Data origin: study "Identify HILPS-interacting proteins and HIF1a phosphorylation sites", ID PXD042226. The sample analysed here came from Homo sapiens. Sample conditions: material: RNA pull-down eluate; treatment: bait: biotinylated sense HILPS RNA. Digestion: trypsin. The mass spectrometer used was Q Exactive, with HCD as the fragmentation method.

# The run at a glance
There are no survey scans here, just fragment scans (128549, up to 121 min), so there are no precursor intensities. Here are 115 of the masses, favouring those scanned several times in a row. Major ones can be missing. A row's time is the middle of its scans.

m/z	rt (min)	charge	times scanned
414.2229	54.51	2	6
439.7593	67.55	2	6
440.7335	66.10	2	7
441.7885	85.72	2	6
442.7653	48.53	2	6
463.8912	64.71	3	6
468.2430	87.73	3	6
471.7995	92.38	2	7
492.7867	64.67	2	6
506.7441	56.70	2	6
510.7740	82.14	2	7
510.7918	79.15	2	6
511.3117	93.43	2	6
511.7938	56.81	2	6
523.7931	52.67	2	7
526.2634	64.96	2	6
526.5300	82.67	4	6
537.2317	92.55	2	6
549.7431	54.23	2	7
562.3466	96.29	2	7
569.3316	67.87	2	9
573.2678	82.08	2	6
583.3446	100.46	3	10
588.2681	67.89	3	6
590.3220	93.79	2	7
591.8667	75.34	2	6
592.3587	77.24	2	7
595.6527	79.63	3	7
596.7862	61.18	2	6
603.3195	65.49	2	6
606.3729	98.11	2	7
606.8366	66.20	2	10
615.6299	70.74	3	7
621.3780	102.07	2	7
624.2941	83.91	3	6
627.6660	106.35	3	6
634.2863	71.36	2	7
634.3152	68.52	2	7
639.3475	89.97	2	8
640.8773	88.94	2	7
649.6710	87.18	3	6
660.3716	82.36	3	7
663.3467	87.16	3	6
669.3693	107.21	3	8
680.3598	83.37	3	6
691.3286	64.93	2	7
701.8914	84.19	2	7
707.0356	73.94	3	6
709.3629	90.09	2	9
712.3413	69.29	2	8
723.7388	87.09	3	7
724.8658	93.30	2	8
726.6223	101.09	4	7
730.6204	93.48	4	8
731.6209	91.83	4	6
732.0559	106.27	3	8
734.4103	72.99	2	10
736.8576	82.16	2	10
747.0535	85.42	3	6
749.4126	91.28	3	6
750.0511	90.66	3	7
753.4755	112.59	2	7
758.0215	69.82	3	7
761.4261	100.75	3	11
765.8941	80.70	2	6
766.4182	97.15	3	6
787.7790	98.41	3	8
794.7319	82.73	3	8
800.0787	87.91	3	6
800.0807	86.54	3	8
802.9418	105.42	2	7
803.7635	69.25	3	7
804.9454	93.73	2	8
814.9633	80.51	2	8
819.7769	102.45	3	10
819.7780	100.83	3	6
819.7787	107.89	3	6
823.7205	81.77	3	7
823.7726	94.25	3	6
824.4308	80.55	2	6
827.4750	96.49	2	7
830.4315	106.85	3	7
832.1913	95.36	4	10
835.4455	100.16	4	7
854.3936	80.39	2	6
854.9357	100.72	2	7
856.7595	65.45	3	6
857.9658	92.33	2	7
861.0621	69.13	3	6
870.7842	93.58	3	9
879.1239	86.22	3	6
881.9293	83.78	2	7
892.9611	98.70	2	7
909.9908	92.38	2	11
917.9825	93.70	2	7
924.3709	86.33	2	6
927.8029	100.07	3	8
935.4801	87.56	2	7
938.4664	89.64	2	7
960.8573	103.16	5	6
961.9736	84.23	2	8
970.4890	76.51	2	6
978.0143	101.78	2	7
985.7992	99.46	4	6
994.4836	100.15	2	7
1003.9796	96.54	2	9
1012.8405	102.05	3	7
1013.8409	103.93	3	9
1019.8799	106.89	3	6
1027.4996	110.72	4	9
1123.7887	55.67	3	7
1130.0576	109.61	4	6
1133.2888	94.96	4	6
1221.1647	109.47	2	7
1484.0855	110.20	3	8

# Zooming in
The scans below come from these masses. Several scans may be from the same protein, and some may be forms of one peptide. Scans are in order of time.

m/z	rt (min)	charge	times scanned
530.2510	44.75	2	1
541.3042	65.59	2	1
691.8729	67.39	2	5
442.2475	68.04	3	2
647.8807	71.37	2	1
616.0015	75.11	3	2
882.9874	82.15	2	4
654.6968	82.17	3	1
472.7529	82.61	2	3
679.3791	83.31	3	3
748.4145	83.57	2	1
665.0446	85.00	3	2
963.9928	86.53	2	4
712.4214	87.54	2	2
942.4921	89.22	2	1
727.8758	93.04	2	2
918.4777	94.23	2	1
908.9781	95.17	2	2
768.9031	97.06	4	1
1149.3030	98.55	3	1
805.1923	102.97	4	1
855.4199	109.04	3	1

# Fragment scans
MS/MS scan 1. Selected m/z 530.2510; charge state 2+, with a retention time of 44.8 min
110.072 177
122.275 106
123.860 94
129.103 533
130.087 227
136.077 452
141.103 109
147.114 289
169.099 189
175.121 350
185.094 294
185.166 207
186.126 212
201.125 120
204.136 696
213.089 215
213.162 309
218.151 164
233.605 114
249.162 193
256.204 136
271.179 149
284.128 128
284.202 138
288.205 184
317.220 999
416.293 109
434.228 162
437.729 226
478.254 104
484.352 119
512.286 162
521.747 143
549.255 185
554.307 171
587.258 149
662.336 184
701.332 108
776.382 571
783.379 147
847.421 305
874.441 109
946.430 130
Top candidate: DPANLDSEAK
Estimated confidence: 99%
From: Acetyl-CoA carboxylase 1 (ACACA, Q13085) (or a close relative)
Explained peaks: y1-H2O+ (129.103); y1-NH3+ (130.087); y1+ (147.114); a2+ (185.094); y2-NH3+ (201.125); b2+ (213.089); y2+ (218.151); b3+ (284.128); y4+ (434.228); precursor-NH3++ (521.747); y5+ (549.255); y6+ (662.336); y7+ (776.382); y8+ (847.421)

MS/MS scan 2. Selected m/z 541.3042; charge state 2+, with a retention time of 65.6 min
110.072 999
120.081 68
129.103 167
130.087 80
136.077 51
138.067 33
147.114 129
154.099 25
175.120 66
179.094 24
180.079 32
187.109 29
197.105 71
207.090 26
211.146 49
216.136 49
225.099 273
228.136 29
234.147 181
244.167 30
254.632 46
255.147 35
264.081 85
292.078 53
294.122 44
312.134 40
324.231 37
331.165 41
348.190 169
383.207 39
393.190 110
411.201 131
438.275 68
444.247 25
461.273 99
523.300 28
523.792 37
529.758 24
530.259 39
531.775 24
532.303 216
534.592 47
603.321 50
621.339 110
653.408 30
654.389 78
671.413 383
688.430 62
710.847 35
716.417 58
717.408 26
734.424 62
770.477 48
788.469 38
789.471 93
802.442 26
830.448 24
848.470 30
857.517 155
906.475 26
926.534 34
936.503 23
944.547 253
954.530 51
Top candidate: HSSVPLLNSK
Estimated confidence: 99%
From: Acetyl-CoA carboxylase 1 (ACACA, Q13085)
Explained peaks: immonium H (110.072); y1-H2O+ (129.103); y1-NH3+ (130.087); y1+ (147.114); int(SV) (187.109); a2+ (197.105); b2-H2O+ (207.090); int(PL) (211.146); y2-H2O+ (216.136); b2+ (225.099); int(LN) (228.136); y2+ (234.147); b5++ (254.632); b3-H2O+ (294.122); b3+ (312.134); int(PLL) (324.231); y3-NH3+ (331.165); y3+ (348.190); a4+ (383.207); b4-H2O+ (393.190); b4+ (411.201); int(PLLN) (438.275); y4-NH3+ (444.247); y4+ (461.273); precursor-H2O++ (532.303); b6-H2O+ (603.321); b6+ (621.339); y6-H2O+ (653.408); y6-NH3+ (654.389); y6+ (671.413); b7-H2O+ (716.417); b7+ (734.424); y7+ (770.477); b8-H2O+ (830.448); b8+ (848.470); y8+ (857.517); y9-H2O+ (926.534); y9+ (944.547)

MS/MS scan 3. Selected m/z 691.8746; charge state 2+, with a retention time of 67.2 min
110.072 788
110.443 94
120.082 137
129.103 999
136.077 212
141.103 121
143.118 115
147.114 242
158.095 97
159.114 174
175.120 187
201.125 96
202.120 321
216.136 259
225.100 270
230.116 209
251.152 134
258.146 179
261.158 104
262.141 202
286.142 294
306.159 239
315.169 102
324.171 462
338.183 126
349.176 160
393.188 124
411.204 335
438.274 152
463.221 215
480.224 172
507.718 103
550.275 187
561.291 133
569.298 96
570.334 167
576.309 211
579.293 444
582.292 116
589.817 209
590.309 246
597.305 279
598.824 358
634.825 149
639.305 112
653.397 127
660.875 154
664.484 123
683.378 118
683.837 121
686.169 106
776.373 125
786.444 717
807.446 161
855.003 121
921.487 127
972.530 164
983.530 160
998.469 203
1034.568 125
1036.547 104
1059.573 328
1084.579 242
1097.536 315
Top candidate: SVHSSVPLLNSKD
Estimated confidence: 99%
From: Acetyl-CoA carboxylase 1 (ACACA, Q13085)
Explained peaks: immonium H (110.072); a2+ (159.114); int(SK) (216.136); int(HS) (225.100); y2+ (262.141); b3-H2O+ (306.159); int(LNS) (315.169); b3+ (324.171); y3+ (349.176); b4-H2O+ (393.188); b4+ (411.204); int(PLLN) (438.274); y4+ (463.221); b5-H2O+ (480.224); y5+ (576.309); b6-H2O+ (579.293); y11-H2O++ (589.817); y11-NH3++ (590.309); b6+ (597.305); y11++ (598.824); y7+ (786.444); b8+ (807.446); b10+ (1034.568); y10+ (1059.573)

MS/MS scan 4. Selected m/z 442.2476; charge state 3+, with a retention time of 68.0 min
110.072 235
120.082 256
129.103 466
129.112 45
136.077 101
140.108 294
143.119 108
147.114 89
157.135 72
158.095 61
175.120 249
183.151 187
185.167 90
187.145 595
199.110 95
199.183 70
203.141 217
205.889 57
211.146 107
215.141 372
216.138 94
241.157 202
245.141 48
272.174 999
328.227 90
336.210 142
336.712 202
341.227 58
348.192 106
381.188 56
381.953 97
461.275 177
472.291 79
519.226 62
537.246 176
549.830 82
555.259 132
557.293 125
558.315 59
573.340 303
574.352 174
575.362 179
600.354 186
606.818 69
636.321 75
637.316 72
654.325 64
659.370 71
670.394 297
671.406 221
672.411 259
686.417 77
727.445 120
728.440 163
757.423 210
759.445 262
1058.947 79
Top candidate: SVH[Carbamidomethyl]SSVPLLNSK
Estimated confidence: 40%
Close rivals: [Carbamidomethyl]-SVHSSVPLLNSK, 30%; something unlisted, 30%
From: Acetyl-CoA carboxylase 1 (ACACA, Q13085), if the peptide is right
Explained peaks under the best match: immonium H (110.072); y1-H2O+ (129.103); y1+ (147.114); y2-H2O+ (216.138); y6++ (336.210); y3+ (348.192); b3+ (381.188); y4+ (461.275); b5-H2O+ (537.246); b5+ (555.259); y5+ (574.352); b6-H2O+ (636.321); b6+ (654.325); y6+ (671.406)

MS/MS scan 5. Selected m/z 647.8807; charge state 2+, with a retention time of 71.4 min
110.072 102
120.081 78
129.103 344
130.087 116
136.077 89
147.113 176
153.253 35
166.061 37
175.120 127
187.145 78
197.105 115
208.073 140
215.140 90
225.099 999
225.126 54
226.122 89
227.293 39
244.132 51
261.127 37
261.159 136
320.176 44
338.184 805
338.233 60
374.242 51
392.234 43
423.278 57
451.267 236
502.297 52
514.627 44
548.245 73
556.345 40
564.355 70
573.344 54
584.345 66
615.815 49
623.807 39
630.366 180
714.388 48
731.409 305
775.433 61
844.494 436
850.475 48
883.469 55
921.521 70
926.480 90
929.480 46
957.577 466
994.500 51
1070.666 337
Top candidate: SHLILTGAGALNK
Estimated confidence: 99%
From: Acetyl-CoA carboxylase 1 (ACACA, Q13085)
Explained peaks: immonium H (110.072); y1-H2O+ (129.103); y1-NH3+ (130.087); y1+ (147.113); int(LT-CO) (187.145); a2+ (197.105); int(LT) (215.140); b2+ (225.099); y2-NH3+ (244.132); y2+ (261.159); b3-H2O+ (320.176); b3+ (338.184); y3+ (374.242); b4+ (451.267); y5+ (502.297); b5+ (564.355); y6+ (573.344); y7+ (630.366); y8-NH3+ (714.388); y8+ (731.409); y9+ (844.494); b9+ (850.475); b10+ (921.521); y10+ (957.577); y11+ (1070.666)

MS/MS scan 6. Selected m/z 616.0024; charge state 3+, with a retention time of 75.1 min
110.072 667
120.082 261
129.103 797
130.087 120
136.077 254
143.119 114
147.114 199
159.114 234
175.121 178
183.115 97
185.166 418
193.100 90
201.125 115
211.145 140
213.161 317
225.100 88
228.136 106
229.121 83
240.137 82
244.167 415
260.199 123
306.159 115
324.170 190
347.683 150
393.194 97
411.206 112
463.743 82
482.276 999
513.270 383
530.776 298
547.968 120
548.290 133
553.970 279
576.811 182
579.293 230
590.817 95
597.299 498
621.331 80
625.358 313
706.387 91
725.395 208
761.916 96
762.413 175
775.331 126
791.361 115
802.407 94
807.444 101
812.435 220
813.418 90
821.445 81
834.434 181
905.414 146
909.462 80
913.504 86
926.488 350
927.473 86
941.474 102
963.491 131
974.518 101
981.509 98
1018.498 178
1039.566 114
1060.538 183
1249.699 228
Compared with scan 3, this peptide measures about 463.25 Da heavier. Recurring here: scan 3's b3+, b4+, b6+ and b8+. Moved by the same mass: scan 3's y2+ to 725.395 (y6+ here), y3+ to 812.435 (y7+ here), y4+ to 926.488 (y8+ here), y5+ to 1039.566 (y9+ here).
Top candidate: SVHSSVPLLNSKDPID[Dehydrated]R
Estimated confidence: 85%
Close rivals: something unlisted, 15%
From: Acetyl-CoA carboxylase 1 (ACACA, Q13085)
Explained peaks: immonium H (110.072); a2+ (159.114); y1+ (175.121); int(PL) (211.145); int(HS) (225.100); int(LN) (228.136); b3-H2O+ (306.159); b3+ (324.170); b7++ (347.683); b4-H2O+ (393.194); b4+ (411.206); y8++ (463.743); y4+ (482.276); y15+++ (553.970); b6-H2O+ (579.293); b6+ (597.299); b12++ (625.358); y6+ (725.395); y14++ (761.916); y14++ isotope (762.413); b8+ (807.444); y7+ (812.435); y15-H2O++ (821.445); y8-NH3+ (909.462); y8+ (926.488); y9+ (1039.566); b12+ (1249.699)

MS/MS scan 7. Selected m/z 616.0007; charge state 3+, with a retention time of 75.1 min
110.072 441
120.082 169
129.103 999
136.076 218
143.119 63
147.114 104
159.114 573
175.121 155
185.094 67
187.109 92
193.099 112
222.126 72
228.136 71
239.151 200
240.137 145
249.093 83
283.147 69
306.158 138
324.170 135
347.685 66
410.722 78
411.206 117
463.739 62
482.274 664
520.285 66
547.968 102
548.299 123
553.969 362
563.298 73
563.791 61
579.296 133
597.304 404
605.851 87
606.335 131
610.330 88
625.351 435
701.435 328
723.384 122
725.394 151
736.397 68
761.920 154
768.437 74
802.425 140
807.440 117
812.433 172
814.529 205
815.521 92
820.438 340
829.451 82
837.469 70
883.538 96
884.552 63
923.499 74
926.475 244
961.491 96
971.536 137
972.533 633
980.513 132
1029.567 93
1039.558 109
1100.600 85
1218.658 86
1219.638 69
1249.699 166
The same precursor as scan 6 and at about the same time. Recurring here: scan 6's y4+, y6+, y7+, y8+, y8++, y9+, y14++ and y15+++.
Top candidate: SVHSSVPLLNSKDPID[Dehydrated]R
Estimated confidence: 85%
Close rivals: something unlisted, 15%
From: Acetyl-CoA carboxylase 1 (ACACA, Q13085)
Explained peaks: immonium H (110.072); a2+ (159.114); y1+ (175.121); b2+ (187.109); int(LN) (228.136); b3-H2O+ (306.158); b3+ (324.170); b7++ (347.685); b4+ (411.206); y8++ (463.739); y4+ (482.274); y9++ (520.285); y15+++ (553.969); b6-H2O+ (579.296); b6+ (597.304); precursor-NH3+++ (610.330); b12++ (625.351); y6+ (725.394); y14++ (761.920); b8+ (807.440); y7+ (812.433); precursor++ (923.499); y8+ (926.475); y9+ (1039.558); b12+ (1249.699)

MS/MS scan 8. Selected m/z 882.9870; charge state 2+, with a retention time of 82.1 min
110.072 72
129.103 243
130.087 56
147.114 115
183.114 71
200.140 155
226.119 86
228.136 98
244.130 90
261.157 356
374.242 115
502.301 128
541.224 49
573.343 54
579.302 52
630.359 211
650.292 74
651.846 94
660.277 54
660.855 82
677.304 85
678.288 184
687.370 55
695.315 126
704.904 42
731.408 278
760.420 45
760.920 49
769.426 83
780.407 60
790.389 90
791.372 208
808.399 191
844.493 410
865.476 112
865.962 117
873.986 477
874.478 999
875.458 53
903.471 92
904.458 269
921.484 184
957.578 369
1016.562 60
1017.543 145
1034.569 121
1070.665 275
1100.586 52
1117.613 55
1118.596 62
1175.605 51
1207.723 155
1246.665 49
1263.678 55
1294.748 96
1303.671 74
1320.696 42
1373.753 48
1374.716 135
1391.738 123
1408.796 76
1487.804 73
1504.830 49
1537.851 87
Compared with scan 5, the neutral mass is about 470.21 Da heavier. The peaks in common include scan 5's y3+, y5+, y6+, y7+, y8+, y9+, y10+ and y11+. Moved by the same mass: scan 5's b2+ to 695.315 (b6+ here), b3+ to 808.399 (b7+ here), b4+ to 921.484 (b8+ here), b5+ to 1034.569 (b9+ here), b9+ to 1320.696 (b13+ here).
Top candidate: QVENSHLILTGAGALNK
Estimated confidence: 99%
From: Acetyl-CoA carboxylase 1 (ACACA, Q13085)
Explained peaks: immonium H (110.072); y1-H2O+ (129.103); y1-NH3+ (130.087); y1+ (147.114); a2+ (200.140); b2+ (228.136); y2-NH3+ (244.130); y2+ (261.157); y3+ (374.242); y5+ (502.301); b5-NH3+ (541.224); y6+ (573.343); y7+ (630.359); b13-H2O++ (651.846); b13++ (660.855); b6-H2O+ (677.304); b6-NH3+ (678.288); b14-H2O++ (687.370); b6+ (695.315); y14++ (704.904); y8+ (731.408); y15-H2O++ (760.420); y15-H2O++ isotope (760.920); y15++ (769.426); a7+ (780.407); b7-H2O+ (790.389); b7-NH3+ (791.372); b7+ (808.399); y9+ (844.493); precursor-H2O++ (873.986); precursor-NH3++ (874.478); b8-H2O+ (903.471); b8-NH3+ (904.458); b8+ (921.484); y10+ (957.578); b9-H2O+ (1016.562); b9-NH3+ (1017.543); b9+ (1034.569); y11+ (1070.665); b10-H2O+ (1117.613); b10-NH3+ (1118.596); b11-NH3+ (1175.605); y12+ (1207.723); b12+ (1263.678); y13+ (1294.748); b13-NH3+ (1303.671); b13+ (1320.696); b14-NH3+ (1374.716); b14+ (1391.738); y14+ (1408.796); b15-NH3+ (1487.804); b15+ (1504.830); y15+ (1537.851)

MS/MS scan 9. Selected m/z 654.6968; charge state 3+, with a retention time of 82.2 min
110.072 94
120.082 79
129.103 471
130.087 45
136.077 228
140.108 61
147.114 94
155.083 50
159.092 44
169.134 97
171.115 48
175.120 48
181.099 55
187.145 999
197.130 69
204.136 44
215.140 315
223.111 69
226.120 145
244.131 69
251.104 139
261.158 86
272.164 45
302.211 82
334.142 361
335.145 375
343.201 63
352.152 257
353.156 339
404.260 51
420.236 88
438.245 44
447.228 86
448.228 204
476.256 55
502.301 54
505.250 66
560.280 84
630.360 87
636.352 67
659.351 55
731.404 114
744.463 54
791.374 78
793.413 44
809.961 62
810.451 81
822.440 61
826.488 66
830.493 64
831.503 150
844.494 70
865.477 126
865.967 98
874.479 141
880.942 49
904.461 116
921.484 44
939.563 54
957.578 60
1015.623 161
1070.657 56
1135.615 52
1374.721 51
Compared with scan 8, the neutral mass is about 197.11 Da heavier. The peaks in common include that scan's y1+, y2+, y5+, y7+, y8+, y9+, y10+ and y11+.
Top candidate: TIQVEN[Ammonia-loss]SHLILTGAGALNK
Estimated confidence: 70%
Close rivals: something unlisted, 30%
From: Acetyl-CoA carboxylase 1 (ACACA, Q13085), if the peptide is right
Explained peaks: immonium H (110.072); y1-H2O+ (129.103); y1-NH3+ (130.087); y1+ (147.114); a2+ (187.145); b2-H2O+ (197.130); b2+ (215.140); y2-NH3+ (244.131); y2+ (261.158); int(LTG) (272.164); b3+ (343.201); y5+ (502.301); y7+ (630.360); y8+ (731.404); y16++ (810.451); y9-H2O+ (826.488); y9+ (844.494); y17-H2O++ (865.477); y17-NH3++ (865.967); y17++ (874.479); y10-H2O+ (939.563); y10+ (957.578); y11+ (1070.657)

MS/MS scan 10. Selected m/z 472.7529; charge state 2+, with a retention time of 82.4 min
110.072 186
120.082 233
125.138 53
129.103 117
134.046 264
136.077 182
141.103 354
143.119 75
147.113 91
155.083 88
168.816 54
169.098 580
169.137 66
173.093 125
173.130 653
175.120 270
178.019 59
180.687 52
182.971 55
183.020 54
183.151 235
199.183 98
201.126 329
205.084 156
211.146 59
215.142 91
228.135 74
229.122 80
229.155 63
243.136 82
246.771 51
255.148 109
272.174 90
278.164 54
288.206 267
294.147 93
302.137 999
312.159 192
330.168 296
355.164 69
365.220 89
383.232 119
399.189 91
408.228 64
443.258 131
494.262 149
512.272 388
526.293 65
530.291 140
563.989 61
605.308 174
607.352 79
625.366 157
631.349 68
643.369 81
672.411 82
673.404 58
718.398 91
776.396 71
Top candidate: TVELSIPAD
Estimated confidence: 99%
From: Acetyl-CoA carboxylase 1 (ACACA, Q13085)
Explained peaks: y1+ (134.046); int(PA-CO) (141.103); int(PA) (169.098); a2+ (173.130); int(IP-CO) (183.151); b2+ (201.126); y2+ (205.084); int(IP) (211.146); int(EL-CO) (215.142); int(VE) (229.122); int(EL) (243.136); y3+ (302.137); b3-H2O+ (312.159); b3+ (330.168); b4+ (443.258); b5-H2O+ (512.272); b5+ (530.291); b6-H2O+ (625.366); b6+ (643.369)

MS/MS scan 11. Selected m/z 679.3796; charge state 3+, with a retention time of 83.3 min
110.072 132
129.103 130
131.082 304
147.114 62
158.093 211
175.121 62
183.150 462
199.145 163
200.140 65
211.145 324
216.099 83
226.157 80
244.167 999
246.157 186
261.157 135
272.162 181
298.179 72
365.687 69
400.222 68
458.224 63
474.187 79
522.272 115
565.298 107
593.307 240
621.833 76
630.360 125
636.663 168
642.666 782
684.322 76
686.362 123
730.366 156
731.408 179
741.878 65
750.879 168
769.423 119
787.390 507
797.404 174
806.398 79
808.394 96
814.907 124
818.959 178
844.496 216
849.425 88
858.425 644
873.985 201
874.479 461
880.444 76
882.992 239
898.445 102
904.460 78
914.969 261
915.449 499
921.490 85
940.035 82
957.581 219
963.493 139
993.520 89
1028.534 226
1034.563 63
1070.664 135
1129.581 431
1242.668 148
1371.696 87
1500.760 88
Compared with scan 8, this peptide measures about 271.16 Da heavier. The peaks in common include scan 8's y1+, y2+, y7+, y8+, y9+, y10+, y11+ and y15++.
Top candidate: [Carbamidomethyl]-TIQVENSHLILTGAGALNK
Estimated confidence: 60%
Close rivals: something unlisted, 40%
From: Acetyl-CoA carboxylase 1 (ACACA, Q13085), if the peptide is right
Explained peaks: immonium H (110.072); y1-H2O+ (129.103); y2++ (131.082); y1+ (147.114); a2+ (244.167); y2+ (261.157); b2+ (272.162); b3+ (400.222); y7+ (630.360); y8+ (731.408); y15++ (769.423); y16++ (818.959); y9+ (844.496); y17-H2O++ (873.985); y17-NH3++ (874.479); y17++ (882.992); y10+ (957.581); y11+ (1070.664)

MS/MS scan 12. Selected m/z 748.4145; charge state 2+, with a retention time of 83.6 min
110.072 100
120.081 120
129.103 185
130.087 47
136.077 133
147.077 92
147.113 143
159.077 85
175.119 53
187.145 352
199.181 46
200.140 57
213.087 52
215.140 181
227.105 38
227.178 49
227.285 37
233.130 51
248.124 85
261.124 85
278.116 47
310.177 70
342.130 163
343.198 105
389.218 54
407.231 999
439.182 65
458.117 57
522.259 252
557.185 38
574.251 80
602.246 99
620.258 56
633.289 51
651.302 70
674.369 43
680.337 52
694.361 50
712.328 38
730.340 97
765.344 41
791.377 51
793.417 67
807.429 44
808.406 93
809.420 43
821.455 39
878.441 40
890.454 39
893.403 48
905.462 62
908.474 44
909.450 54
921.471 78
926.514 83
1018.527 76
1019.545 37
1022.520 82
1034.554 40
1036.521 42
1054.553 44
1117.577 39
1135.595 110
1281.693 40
Top candidate: TIQVENSHLILTGA
Estimated confidence: 99%
From: Acetyl-CoA carboxylase 1 (ACACA, Q13085)
Explained peaks: immonium H (110.072); y2+ (147.077); a2+ (187.145); b2+ (215.140); y3+ (248.124); b3+ (343.198); y9-NH3+ (908.474); b8+ (909.450); b9+ (1022.520); y10+ (1054.553); b10+ (1135.595); y12+ (1281.693)

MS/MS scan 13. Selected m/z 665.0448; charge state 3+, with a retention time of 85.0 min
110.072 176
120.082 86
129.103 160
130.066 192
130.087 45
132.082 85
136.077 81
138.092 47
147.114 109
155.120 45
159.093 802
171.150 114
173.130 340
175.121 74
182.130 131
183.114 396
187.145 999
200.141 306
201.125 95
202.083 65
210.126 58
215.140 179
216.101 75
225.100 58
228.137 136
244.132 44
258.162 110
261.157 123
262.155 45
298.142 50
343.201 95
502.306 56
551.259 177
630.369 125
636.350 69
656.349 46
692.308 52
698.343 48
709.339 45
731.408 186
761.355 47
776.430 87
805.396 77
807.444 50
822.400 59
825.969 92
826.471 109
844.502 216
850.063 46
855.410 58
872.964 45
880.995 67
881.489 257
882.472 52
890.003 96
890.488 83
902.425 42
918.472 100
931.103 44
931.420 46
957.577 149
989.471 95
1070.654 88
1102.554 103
Relative to scan 8, the neutral mass is about 228.15 Da heavier. The peaks in common include that scan's y1+, y2+, y5+, y7+, y8+, y9+, y10+ and y11+.
Top candidate: TIQVE[Methyl]NSHLILTGAGALNK
Estimated confidence: 85%
Close rivals: something unlisted, 15%
From: Acetyl-CoA carboxylase 1 (ACACA, Q13085)
Explained peaks: immonium H (110.072); y1-H2O+ (129.103); y1-NH3+ (130.087); y1+ (147.114); a2+ (187.145); int(QV-CO) (200.141); int(NS) (202.083); b2+ (215.140); int(SH) (225.100); int(QV) (228.137); y2-NH3+ (244.132); y2+ (261.157); b3+ (343.201); y5+ (502.306); y7+ (630.369); y8+ (731.408); y15++ (776.430); y16++ (825.969); y9-H2O+ (826.471); y9+ (844.502); y17-H2O++ (880.995); y17-NH3++ (881.489); y17++ (890.003); y10+ (957.577); y11+ (1070.654)

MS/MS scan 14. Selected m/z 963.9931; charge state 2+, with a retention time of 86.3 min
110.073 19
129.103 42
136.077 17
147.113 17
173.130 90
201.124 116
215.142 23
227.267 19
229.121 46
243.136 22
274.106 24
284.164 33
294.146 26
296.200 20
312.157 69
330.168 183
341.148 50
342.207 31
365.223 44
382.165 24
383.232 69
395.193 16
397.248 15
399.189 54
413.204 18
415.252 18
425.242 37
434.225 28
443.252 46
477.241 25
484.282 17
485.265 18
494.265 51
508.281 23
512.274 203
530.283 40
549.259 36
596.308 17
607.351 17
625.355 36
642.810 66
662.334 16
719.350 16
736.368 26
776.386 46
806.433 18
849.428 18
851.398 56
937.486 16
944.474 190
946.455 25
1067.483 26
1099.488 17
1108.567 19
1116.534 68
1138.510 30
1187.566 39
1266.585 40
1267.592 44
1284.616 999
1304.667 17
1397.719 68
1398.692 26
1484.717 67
Compared with scan 1, this peptide measures about 867.48 Da heavier. Recurring here: scan 1's y1+, y4+, y5+, y6+ and y7+.
Top candidate: TVELSIPAD[Carbamidomethyl]PANLDSEAK
Estimated confidence: 90%
From: Acetyl-CoA carboxylase 1 (ACACA, Q13085)
Explained peaks: y1-H2O+ (129.103); y1+ (147.113); a2+ (173.130); b2+ (201.124); int(EL-CO) (215.142); int(VE) (229.121); int(EL) (243.136); b3-H2O+ (312.157); b3+ (330.168); int(PAD[Carbamidomethyl]) (341.148); b4-H2O+ (425.242); y4+ (434.225); b4+ (443.252); b5-H2O+ (512.274); b5+ (530.283); y5+ (549.259); b6-H2O+ (625.355); y12++ (642.810); y6+ (662.334); y7+ (776.386); y9+ (944.474); y10-NH3+ (1099.488); y10+ (1116.534); y11+ (1187.566); y12-H2O+ (1266.585); y12-NH3+ (1267.592); y12+ (1284.616); y14+ (1484.717)

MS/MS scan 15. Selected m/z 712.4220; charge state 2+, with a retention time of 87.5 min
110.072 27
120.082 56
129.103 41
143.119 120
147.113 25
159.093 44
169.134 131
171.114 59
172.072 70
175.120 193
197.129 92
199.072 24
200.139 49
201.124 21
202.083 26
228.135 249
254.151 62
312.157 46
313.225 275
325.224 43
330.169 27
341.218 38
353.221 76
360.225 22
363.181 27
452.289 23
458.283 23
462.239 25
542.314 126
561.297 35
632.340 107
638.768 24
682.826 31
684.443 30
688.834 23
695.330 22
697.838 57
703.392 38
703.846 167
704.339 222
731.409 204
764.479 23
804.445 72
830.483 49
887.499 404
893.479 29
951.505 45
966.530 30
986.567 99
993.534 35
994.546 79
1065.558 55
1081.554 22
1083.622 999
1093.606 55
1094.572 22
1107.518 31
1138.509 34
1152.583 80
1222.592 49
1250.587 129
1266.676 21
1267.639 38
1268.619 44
Top candidate: LGGIPVGVVAVE[Carbamidomethyl]TR
Estimated confidence: 75%
Close rivals: something unlisted, 25%
From: Acetyl-CoA carboxylase 1 (ACACA, Q13085), if the peptide is right
Explained peaks: a2+ (143.119); int(PV-CO) (169.134); b2+ (171.114); y1+ (175.120); int(PV) (197.129); a3+ (200.139); b3+ (228.135); int(PVG) (254.151); a4+ (313.225); b4+ (341.218); int(PVGV) (353.221); int(PVGVV) (452.289); y10++ (542.314); y4+ (561.297); y5+ (632.340); y6+ (731.409); y7+ (830.483); y8+ (887.499); y9+ (986.567); y10+ (1083.622)

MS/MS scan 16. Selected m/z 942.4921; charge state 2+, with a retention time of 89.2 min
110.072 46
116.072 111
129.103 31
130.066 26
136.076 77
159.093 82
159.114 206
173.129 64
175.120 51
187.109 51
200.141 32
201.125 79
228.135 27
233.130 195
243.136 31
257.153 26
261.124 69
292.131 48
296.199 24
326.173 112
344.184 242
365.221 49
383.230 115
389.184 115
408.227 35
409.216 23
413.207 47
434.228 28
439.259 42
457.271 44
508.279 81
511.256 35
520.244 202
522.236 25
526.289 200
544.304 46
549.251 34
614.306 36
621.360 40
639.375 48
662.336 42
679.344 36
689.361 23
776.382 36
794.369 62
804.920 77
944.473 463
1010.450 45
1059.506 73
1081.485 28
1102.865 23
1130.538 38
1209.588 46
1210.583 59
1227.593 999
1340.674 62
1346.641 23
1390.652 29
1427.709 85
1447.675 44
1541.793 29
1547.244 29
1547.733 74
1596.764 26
Compared with scan 14, this peptide measures about 43.00 Da lighter. Recurring here: scan 14's b2+, y4+, y5+, y6+, y7+ and y9+.
Top candidate: TVE[Methyl]LSIPADPANLDSEAK
Estimated confidence: 90%
From: Acetyl-CoA carboxylase 1 (ACACA, Q13085)
Explained peaks: y1-H2O+ (129.103); a2+ (173.129); y2-H2O+ (200.141); b2+ (201.125); int(NL) (228.135); int(VE[Methyl]) (243.136); int(E[Methyl]L) (257.153); b3-H2O+ (326.173); b3+ (344.184); y4+ (434.228); b4-H2O+ (439.259); b4+ (457.271); int(PANLD) (511.256); b5-H2O+ (526.289); b5+ (544.304); y5+ (549.251); y12++ (614.306); b6-H2O+ (639.375); y6+ (662.336); y7+ (776.382); y9+ (944.473); y10+ (1059.506); y11+ (1130.538); y12-H2O+ (1209.588); y12-NH3+ (1210.583); y12+ (1227.593); y13+ (1340.674); y14+ (1427.709)

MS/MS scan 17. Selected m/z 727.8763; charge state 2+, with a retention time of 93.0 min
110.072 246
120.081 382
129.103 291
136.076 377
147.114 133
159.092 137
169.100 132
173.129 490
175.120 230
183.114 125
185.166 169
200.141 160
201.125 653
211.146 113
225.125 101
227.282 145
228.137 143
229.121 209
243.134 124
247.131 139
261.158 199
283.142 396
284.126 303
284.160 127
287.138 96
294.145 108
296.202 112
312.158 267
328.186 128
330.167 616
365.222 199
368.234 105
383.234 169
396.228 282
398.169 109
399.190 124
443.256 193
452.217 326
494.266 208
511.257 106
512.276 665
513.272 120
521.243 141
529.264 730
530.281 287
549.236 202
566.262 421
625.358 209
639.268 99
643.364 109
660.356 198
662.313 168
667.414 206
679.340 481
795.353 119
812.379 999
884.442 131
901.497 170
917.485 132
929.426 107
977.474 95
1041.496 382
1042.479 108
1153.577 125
Relative to scan 14, this peptide measures about 472.23 Da lighter. The peaks in common include scan 14's b2+, b3+, b4+ and b5+. Shifted by that mass: scan 14's y12+ to 812.379 (y8+ here).
Top candidate: TVELSIPADPANLD
Estimated confidence: 99%
From: Acetyl-CoA carboxylase 1 (ACACA, Q13085)
Explained peaks: a2+ (173.129); b2-H2O+ (183.114); b2+ (201.125); y2-H2O+ (229.121); y2+ (247.131); int(PAN) (283.142); int(PAD) (284.126); b3-H2O+ (312.158); b3+ (330.167); int(PANL) (396.228); int(DPAN) (398.169); b4+ (443.256); int(PADPA) (452.217); y5-H2O+ (511.257); b5-H2O+ (512.276); y5+ (529.264); b5+ (530.281); int(PADPAN) (566.262); b6-H2O+ (625.358); b6+ (643.364); y8-NH3+ (795.353); y8+ (812.379)

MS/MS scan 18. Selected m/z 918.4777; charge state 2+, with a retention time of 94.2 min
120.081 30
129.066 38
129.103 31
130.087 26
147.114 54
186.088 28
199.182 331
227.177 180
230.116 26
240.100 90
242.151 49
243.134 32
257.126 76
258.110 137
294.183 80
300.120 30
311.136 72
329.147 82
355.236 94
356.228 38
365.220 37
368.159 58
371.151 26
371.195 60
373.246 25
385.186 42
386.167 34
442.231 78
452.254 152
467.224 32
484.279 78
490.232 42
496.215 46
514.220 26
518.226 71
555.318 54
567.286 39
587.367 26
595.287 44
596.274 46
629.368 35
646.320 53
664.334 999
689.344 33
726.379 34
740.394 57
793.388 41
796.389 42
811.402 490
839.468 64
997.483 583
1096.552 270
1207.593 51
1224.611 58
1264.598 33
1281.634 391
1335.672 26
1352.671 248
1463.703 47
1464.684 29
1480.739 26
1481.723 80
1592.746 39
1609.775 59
Top candidate: IIQQ[Deamidated]AGQVWFPDSAFK
Estimated confidence: 99%
From: Acetyl-CoA carboxylase 1 (ACACA, Q13085)
Explained peaks: immonium F (120.081); int(AG) (129.066); y1-H2O+ (129.103); y1-NH3+ (130.087); y1+ (147.114); int(GQ) (186.088); a2+ (199.182); b2+ (227.177); int(QQ[Deamidated]-CO) (230.116); int(IQ) (242.151); int(AGQ) (257.126); int(QQ[Deamidated]) (258.110); y2+ (294.183); int(PDS) (300.120); int(QQ[Deamidated]A) (329.147); b3+ (355.236); y3+ (365.220); int(IQQ[Deamidated]) (371.195); int(QQ[Deamidated]AG) (386.167); int(IQQ[Deamidated]A) (442.231); y4+ (452.254); b4+ (484.279); int(PDSAF) (518.226); b5+ (555.318); y5+ (567.286); y6-H2O+ (646.320); y6+ (664.334); b7+ (740.394); y7-H2O+ (793.388); y14-H2O++ (796.389); y7+ (811.402); b8+ (839.468); y8+ (997.483); y9+ (1096.552); y10-NH3+ (1207.593); y10+ (1224.611); y11-NH3+ (1264.598); y11+ (1281.634); y12+ (1352.671); y13-H2O+ (1463.703); y13-NH3+ (1464.684); y13+ (1481.723); y14-NH3+ (1592.746); y14+ (1609.775)

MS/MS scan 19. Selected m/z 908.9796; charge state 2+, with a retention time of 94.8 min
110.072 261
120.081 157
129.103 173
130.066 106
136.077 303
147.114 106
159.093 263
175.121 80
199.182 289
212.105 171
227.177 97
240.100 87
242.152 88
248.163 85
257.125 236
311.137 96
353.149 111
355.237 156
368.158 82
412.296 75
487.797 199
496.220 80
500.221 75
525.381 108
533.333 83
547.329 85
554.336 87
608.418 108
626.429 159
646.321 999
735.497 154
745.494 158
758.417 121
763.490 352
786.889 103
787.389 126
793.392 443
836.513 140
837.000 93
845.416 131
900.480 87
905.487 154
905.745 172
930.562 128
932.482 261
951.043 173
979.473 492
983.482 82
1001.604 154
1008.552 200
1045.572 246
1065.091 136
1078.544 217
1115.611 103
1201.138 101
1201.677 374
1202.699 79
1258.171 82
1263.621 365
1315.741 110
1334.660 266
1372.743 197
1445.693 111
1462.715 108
Against scan 18, this peptide measures about 19.00 Da lighter. Shared peaks include scan 18's b2+, b3+ and y1+. Moved by the same mass: that scan's y13+ to 1462.715.
Top candidate: IIQQAGQVWFPD[Dehydrated]SAFK
Estimated confidence: 65%
Close rivals: IIQQAGQVWFPDS[Dehydrated]AFK, 20%; something unlisted, 15%
From: Acetyl-CoA carboxylase 1 (ACACA, Q13085)
Explained peaks under the best match: immonium F (120.081); y1-H2O+ (129.103); y1+ (147.114); immonium W (159.093); a2+ (199.182); b2+ (227.177); int(QAG) (257.125); int(PD[Dehydrated]SA) (353.149); b3+ (355.237); b5+ (554.336); y6+ (646.321); y14-H2O++ (786.889); y14-NH3++ (787.389); y7+ (793.392); precursor-NH3++ (900.480); y8+ (979.473); y9+ (1078.544); y11+ (1263.621); y12+ (1334.660); y13-NH3+ (1445.693); y13+ (1462.715)

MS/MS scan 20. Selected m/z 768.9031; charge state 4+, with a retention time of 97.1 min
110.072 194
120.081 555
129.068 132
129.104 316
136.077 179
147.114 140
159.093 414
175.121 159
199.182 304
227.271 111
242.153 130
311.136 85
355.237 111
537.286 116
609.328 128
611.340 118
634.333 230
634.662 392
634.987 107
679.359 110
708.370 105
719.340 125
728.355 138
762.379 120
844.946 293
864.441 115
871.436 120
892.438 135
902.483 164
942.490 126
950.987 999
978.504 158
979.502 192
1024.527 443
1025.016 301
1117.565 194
Top candidate: IIQQAGQVWFPDSAFKTYQAIKDFNR via the M+1 peak
Estimated confidence: 85%
Close rivals: something unlisted, 15%
From: Acetyl-CoA carboxylase 1 (ACACA, Q13085)
Explained peaks: immonium F (120.081); int(AG) (129.068); immonium Y (136.077); immonium W (159.093); y1+ (175.121); a2+ (199.182); int(IQ) (242.153); b3+ (355.237); y16+++ (634.333); y16+++ isotope (634.662); y5+ (679.359); y14++ (844.946); y16-NH3++ (942.490); y16++ (950.987); y17++ (1024.527); y18++ (1117.565)

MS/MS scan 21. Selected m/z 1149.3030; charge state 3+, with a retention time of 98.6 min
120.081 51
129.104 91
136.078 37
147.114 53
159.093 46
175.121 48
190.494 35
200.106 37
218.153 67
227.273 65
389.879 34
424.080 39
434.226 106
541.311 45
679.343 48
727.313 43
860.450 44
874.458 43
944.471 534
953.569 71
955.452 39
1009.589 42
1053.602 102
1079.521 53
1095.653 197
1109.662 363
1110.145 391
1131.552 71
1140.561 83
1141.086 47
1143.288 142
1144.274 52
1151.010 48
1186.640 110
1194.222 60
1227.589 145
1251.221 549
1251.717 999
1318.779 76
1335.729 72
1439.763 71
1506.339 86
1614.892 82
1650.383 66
Top candidate: ARLGGIPVGVVAVETRTVELSIPADPANLDSEAK via the M+1 peak
Estimated confidence: 60%
Close rivals: something unlisted, 40%
From: Acetyl-CoA carboxylase 1 (ACACA, Q13085), if the peptide is right
Explained peaks: y1-H2O+ (129.104); y1+ (147.114); y2+ (218.153); y4+ (434.226); y9+ (944.471); b20++ (1009.589); b22++ (1109.662); precursor-NH3+++ (1143.288); y12+ (1227.589); b25++ (1251.221); b25++ isotope (1251.717); b14+ (1318.779); b30++ (1506.339)

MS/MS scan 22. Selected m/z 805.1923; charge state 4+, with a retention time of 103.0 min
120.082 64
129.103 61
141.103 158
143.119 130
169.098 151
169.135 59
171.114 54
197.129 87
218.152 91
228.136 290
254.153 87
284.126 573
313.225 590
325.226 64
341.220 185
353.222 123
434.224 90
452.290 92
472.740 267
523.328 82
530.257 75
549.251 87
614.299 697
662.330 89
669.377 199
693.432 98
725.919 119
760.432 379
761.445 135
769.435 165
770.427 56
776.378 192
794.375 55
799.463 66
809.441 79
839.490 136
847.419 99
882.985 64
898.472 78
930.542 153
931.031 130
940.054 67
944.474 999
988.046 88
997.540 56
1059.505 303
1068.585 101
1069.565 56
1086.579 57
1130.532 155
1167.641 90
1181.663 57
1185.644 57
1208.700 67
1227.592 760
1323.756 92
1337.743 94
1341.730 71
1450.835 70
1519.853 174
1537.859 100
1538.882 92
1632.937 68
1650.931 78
Relative to scan 14, the neutral mass is about 1290.77 Da heavier. Recurring here: that scan's y4+, y5+, y6+, y7+ and y9+.
Top candidate: LGGIPVGVVAVETRTVELSIPADPANLDSEAK
Estimated confidence: 90%
From: Acetyl-CoA carboxylase 1 (ACACA, Q13085)
Explained peaks: y1-H2O+ (129.103); int(PA-CO) (141.103); a2+ (143.119); int(PA) (169.098); int(PV-CO) (169.135); b2+ (171.114); int(PV) (197.129); y2+ (218.152); b3+ (228.136); int(PVG) (254.153); int(PAD) (284.126); a4+ (313.225); b4+ (341.220); int(PVGV) (353.222); y4+ (434.224); int(PVGVV) (452.290); y9++ (472.740); int(PVGVVA) (523.328); y10++ (530.257); y5+ (549.251); y12++ (614.299); y6+ (662.330); b8+ (693.432); y7+ (776.378); b17++ (839.490); y8+ (847.419); b19-H2O++ (930.542); b19-NH3++ (931.031); y9+ (944.474); y29+++ (997.540); y10+ (1059.505); y11+ (1130.532); y12+ (1227.592)

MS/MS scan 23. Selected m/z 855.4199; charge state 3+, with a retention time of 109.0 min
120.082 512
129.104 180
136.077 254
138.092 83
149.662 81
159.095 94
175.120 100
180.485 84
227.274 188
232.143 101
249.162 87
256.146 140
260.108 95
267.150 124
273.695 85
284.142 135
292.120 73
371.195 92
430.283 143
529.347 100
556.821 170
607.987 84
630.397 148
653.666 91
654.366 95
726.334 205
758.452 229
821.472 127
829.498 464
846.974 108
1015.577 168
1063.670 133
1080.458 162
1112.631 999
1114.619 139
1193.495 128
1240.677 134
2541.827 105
Top candidate: FFDYGSFSEIMQPWAQTVVVGR
Estimated confidence: 99%
From: Acetyl-CoA carboxylase 1 (ACACA, Q13085)
Explained peaks: immonium F (120.082); immonium Y (136.077); immonium W (159.095); y1+ (175.120); y2+ (232.143); int(PW-CO) (256.146); int(MQ) (260.108); a2+ (267.150); int(PW) (284.142); y4+ (430.283); y5+ (529.347); y10++ (556.821); y6+ (630.397); y7+ (758.452); y8+ (829.498); y9+ (1015.577); b9+ (1080.458); y10+ (1112.631); b10+ (1193.495); y11+ (1240.677)

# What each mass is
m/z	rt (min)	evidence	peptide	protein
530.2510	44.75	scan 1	DPANLDSEAK	ACACA (or a close relative)
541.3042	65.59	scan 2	HSSVPLLNSK	ACACA
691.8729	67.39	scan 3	SVHSSVPLLNSKD	ACACA
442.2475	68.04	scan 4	SVH[Carbamidomethyl]SSVPLLNSK (only a guess)	ACACA, if the peptide is right
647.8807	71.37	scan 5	SHLILTGAGALNK	ACACA
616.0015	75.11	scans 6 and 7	SVHSSVPLLNSKDPID[Dehydrated]R	ACACA
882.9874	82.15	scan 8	QVENSHLILTGAGALNK	ACACA
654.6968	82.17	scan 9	TIQVEN[Ammonia-loss]SHLILTGAGALNK (uncertain)	ACACA, if the peptide is right
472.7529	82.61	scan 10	TVELSIPAD	ACACA
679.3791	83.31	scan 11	[Carbamidomethyl]-TIQVENSHLILTGAGALNK (uncertain)	ACACA, if the peptide is right
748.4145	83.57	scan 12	TIQVENSHLILTGA	ACACA
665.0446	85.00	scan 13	TIQVE[Methyl]NSHLILTGAGALNK	ACACA
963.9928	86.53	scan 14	TVELSIPAD[Carbamidomethyl]PANLDSEAK	ACACA
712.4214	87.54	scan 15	LGGIPVGVVAVE[Carbamidomethyl]TR (uncertain)	ACACA, if the peptide is right
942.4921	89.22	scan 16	TVE[Methyl]LSIPADPANLDSEAK	ACACA
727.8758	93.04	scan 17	TVELSIPADPANLD	ACACA
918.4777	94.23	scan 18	IIQQ[Deamidated]AGQVWFPDSAFK	ACACA
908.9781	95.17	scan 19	IIQQAGQVWFPD[Dehydrated]SAFK (site uncertain)	ACACA
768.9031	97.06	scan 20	IIQQAGQVWFPDSAFKTYQAIKDFNR via the M+1 peak	ACACA
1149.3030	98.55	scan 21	ARLGGIPVGVVAVETRTVELSIPADPANLDSEAK via the M+1 peak (uncertain)	ACACA, if the peptide is right
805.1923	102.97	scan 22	LGGIPVGVVAVETRTVELSIPADPANLDSEAK	ACACA
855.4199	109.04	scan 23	FFDYGSFSEIMQPWAQTVVVGR	ACACA

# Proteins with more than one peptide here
- Scans 1, 2, 3, 5, 6, 7, 8, 10, 12, 13, 14, 16, 17, 18, 19, 20, 22 and 23: 15 peptides of Acetyl-CoA carboxylase 1 (ACACA, Q13085). These scans cover residues 1838-1856, 1905-1921, 1954-1975 and 1978-2035 of its 2346 residues. 1 of the peptides could also come from a close relative. Scans 4, 9, 11, 15 and 21 may belong here too.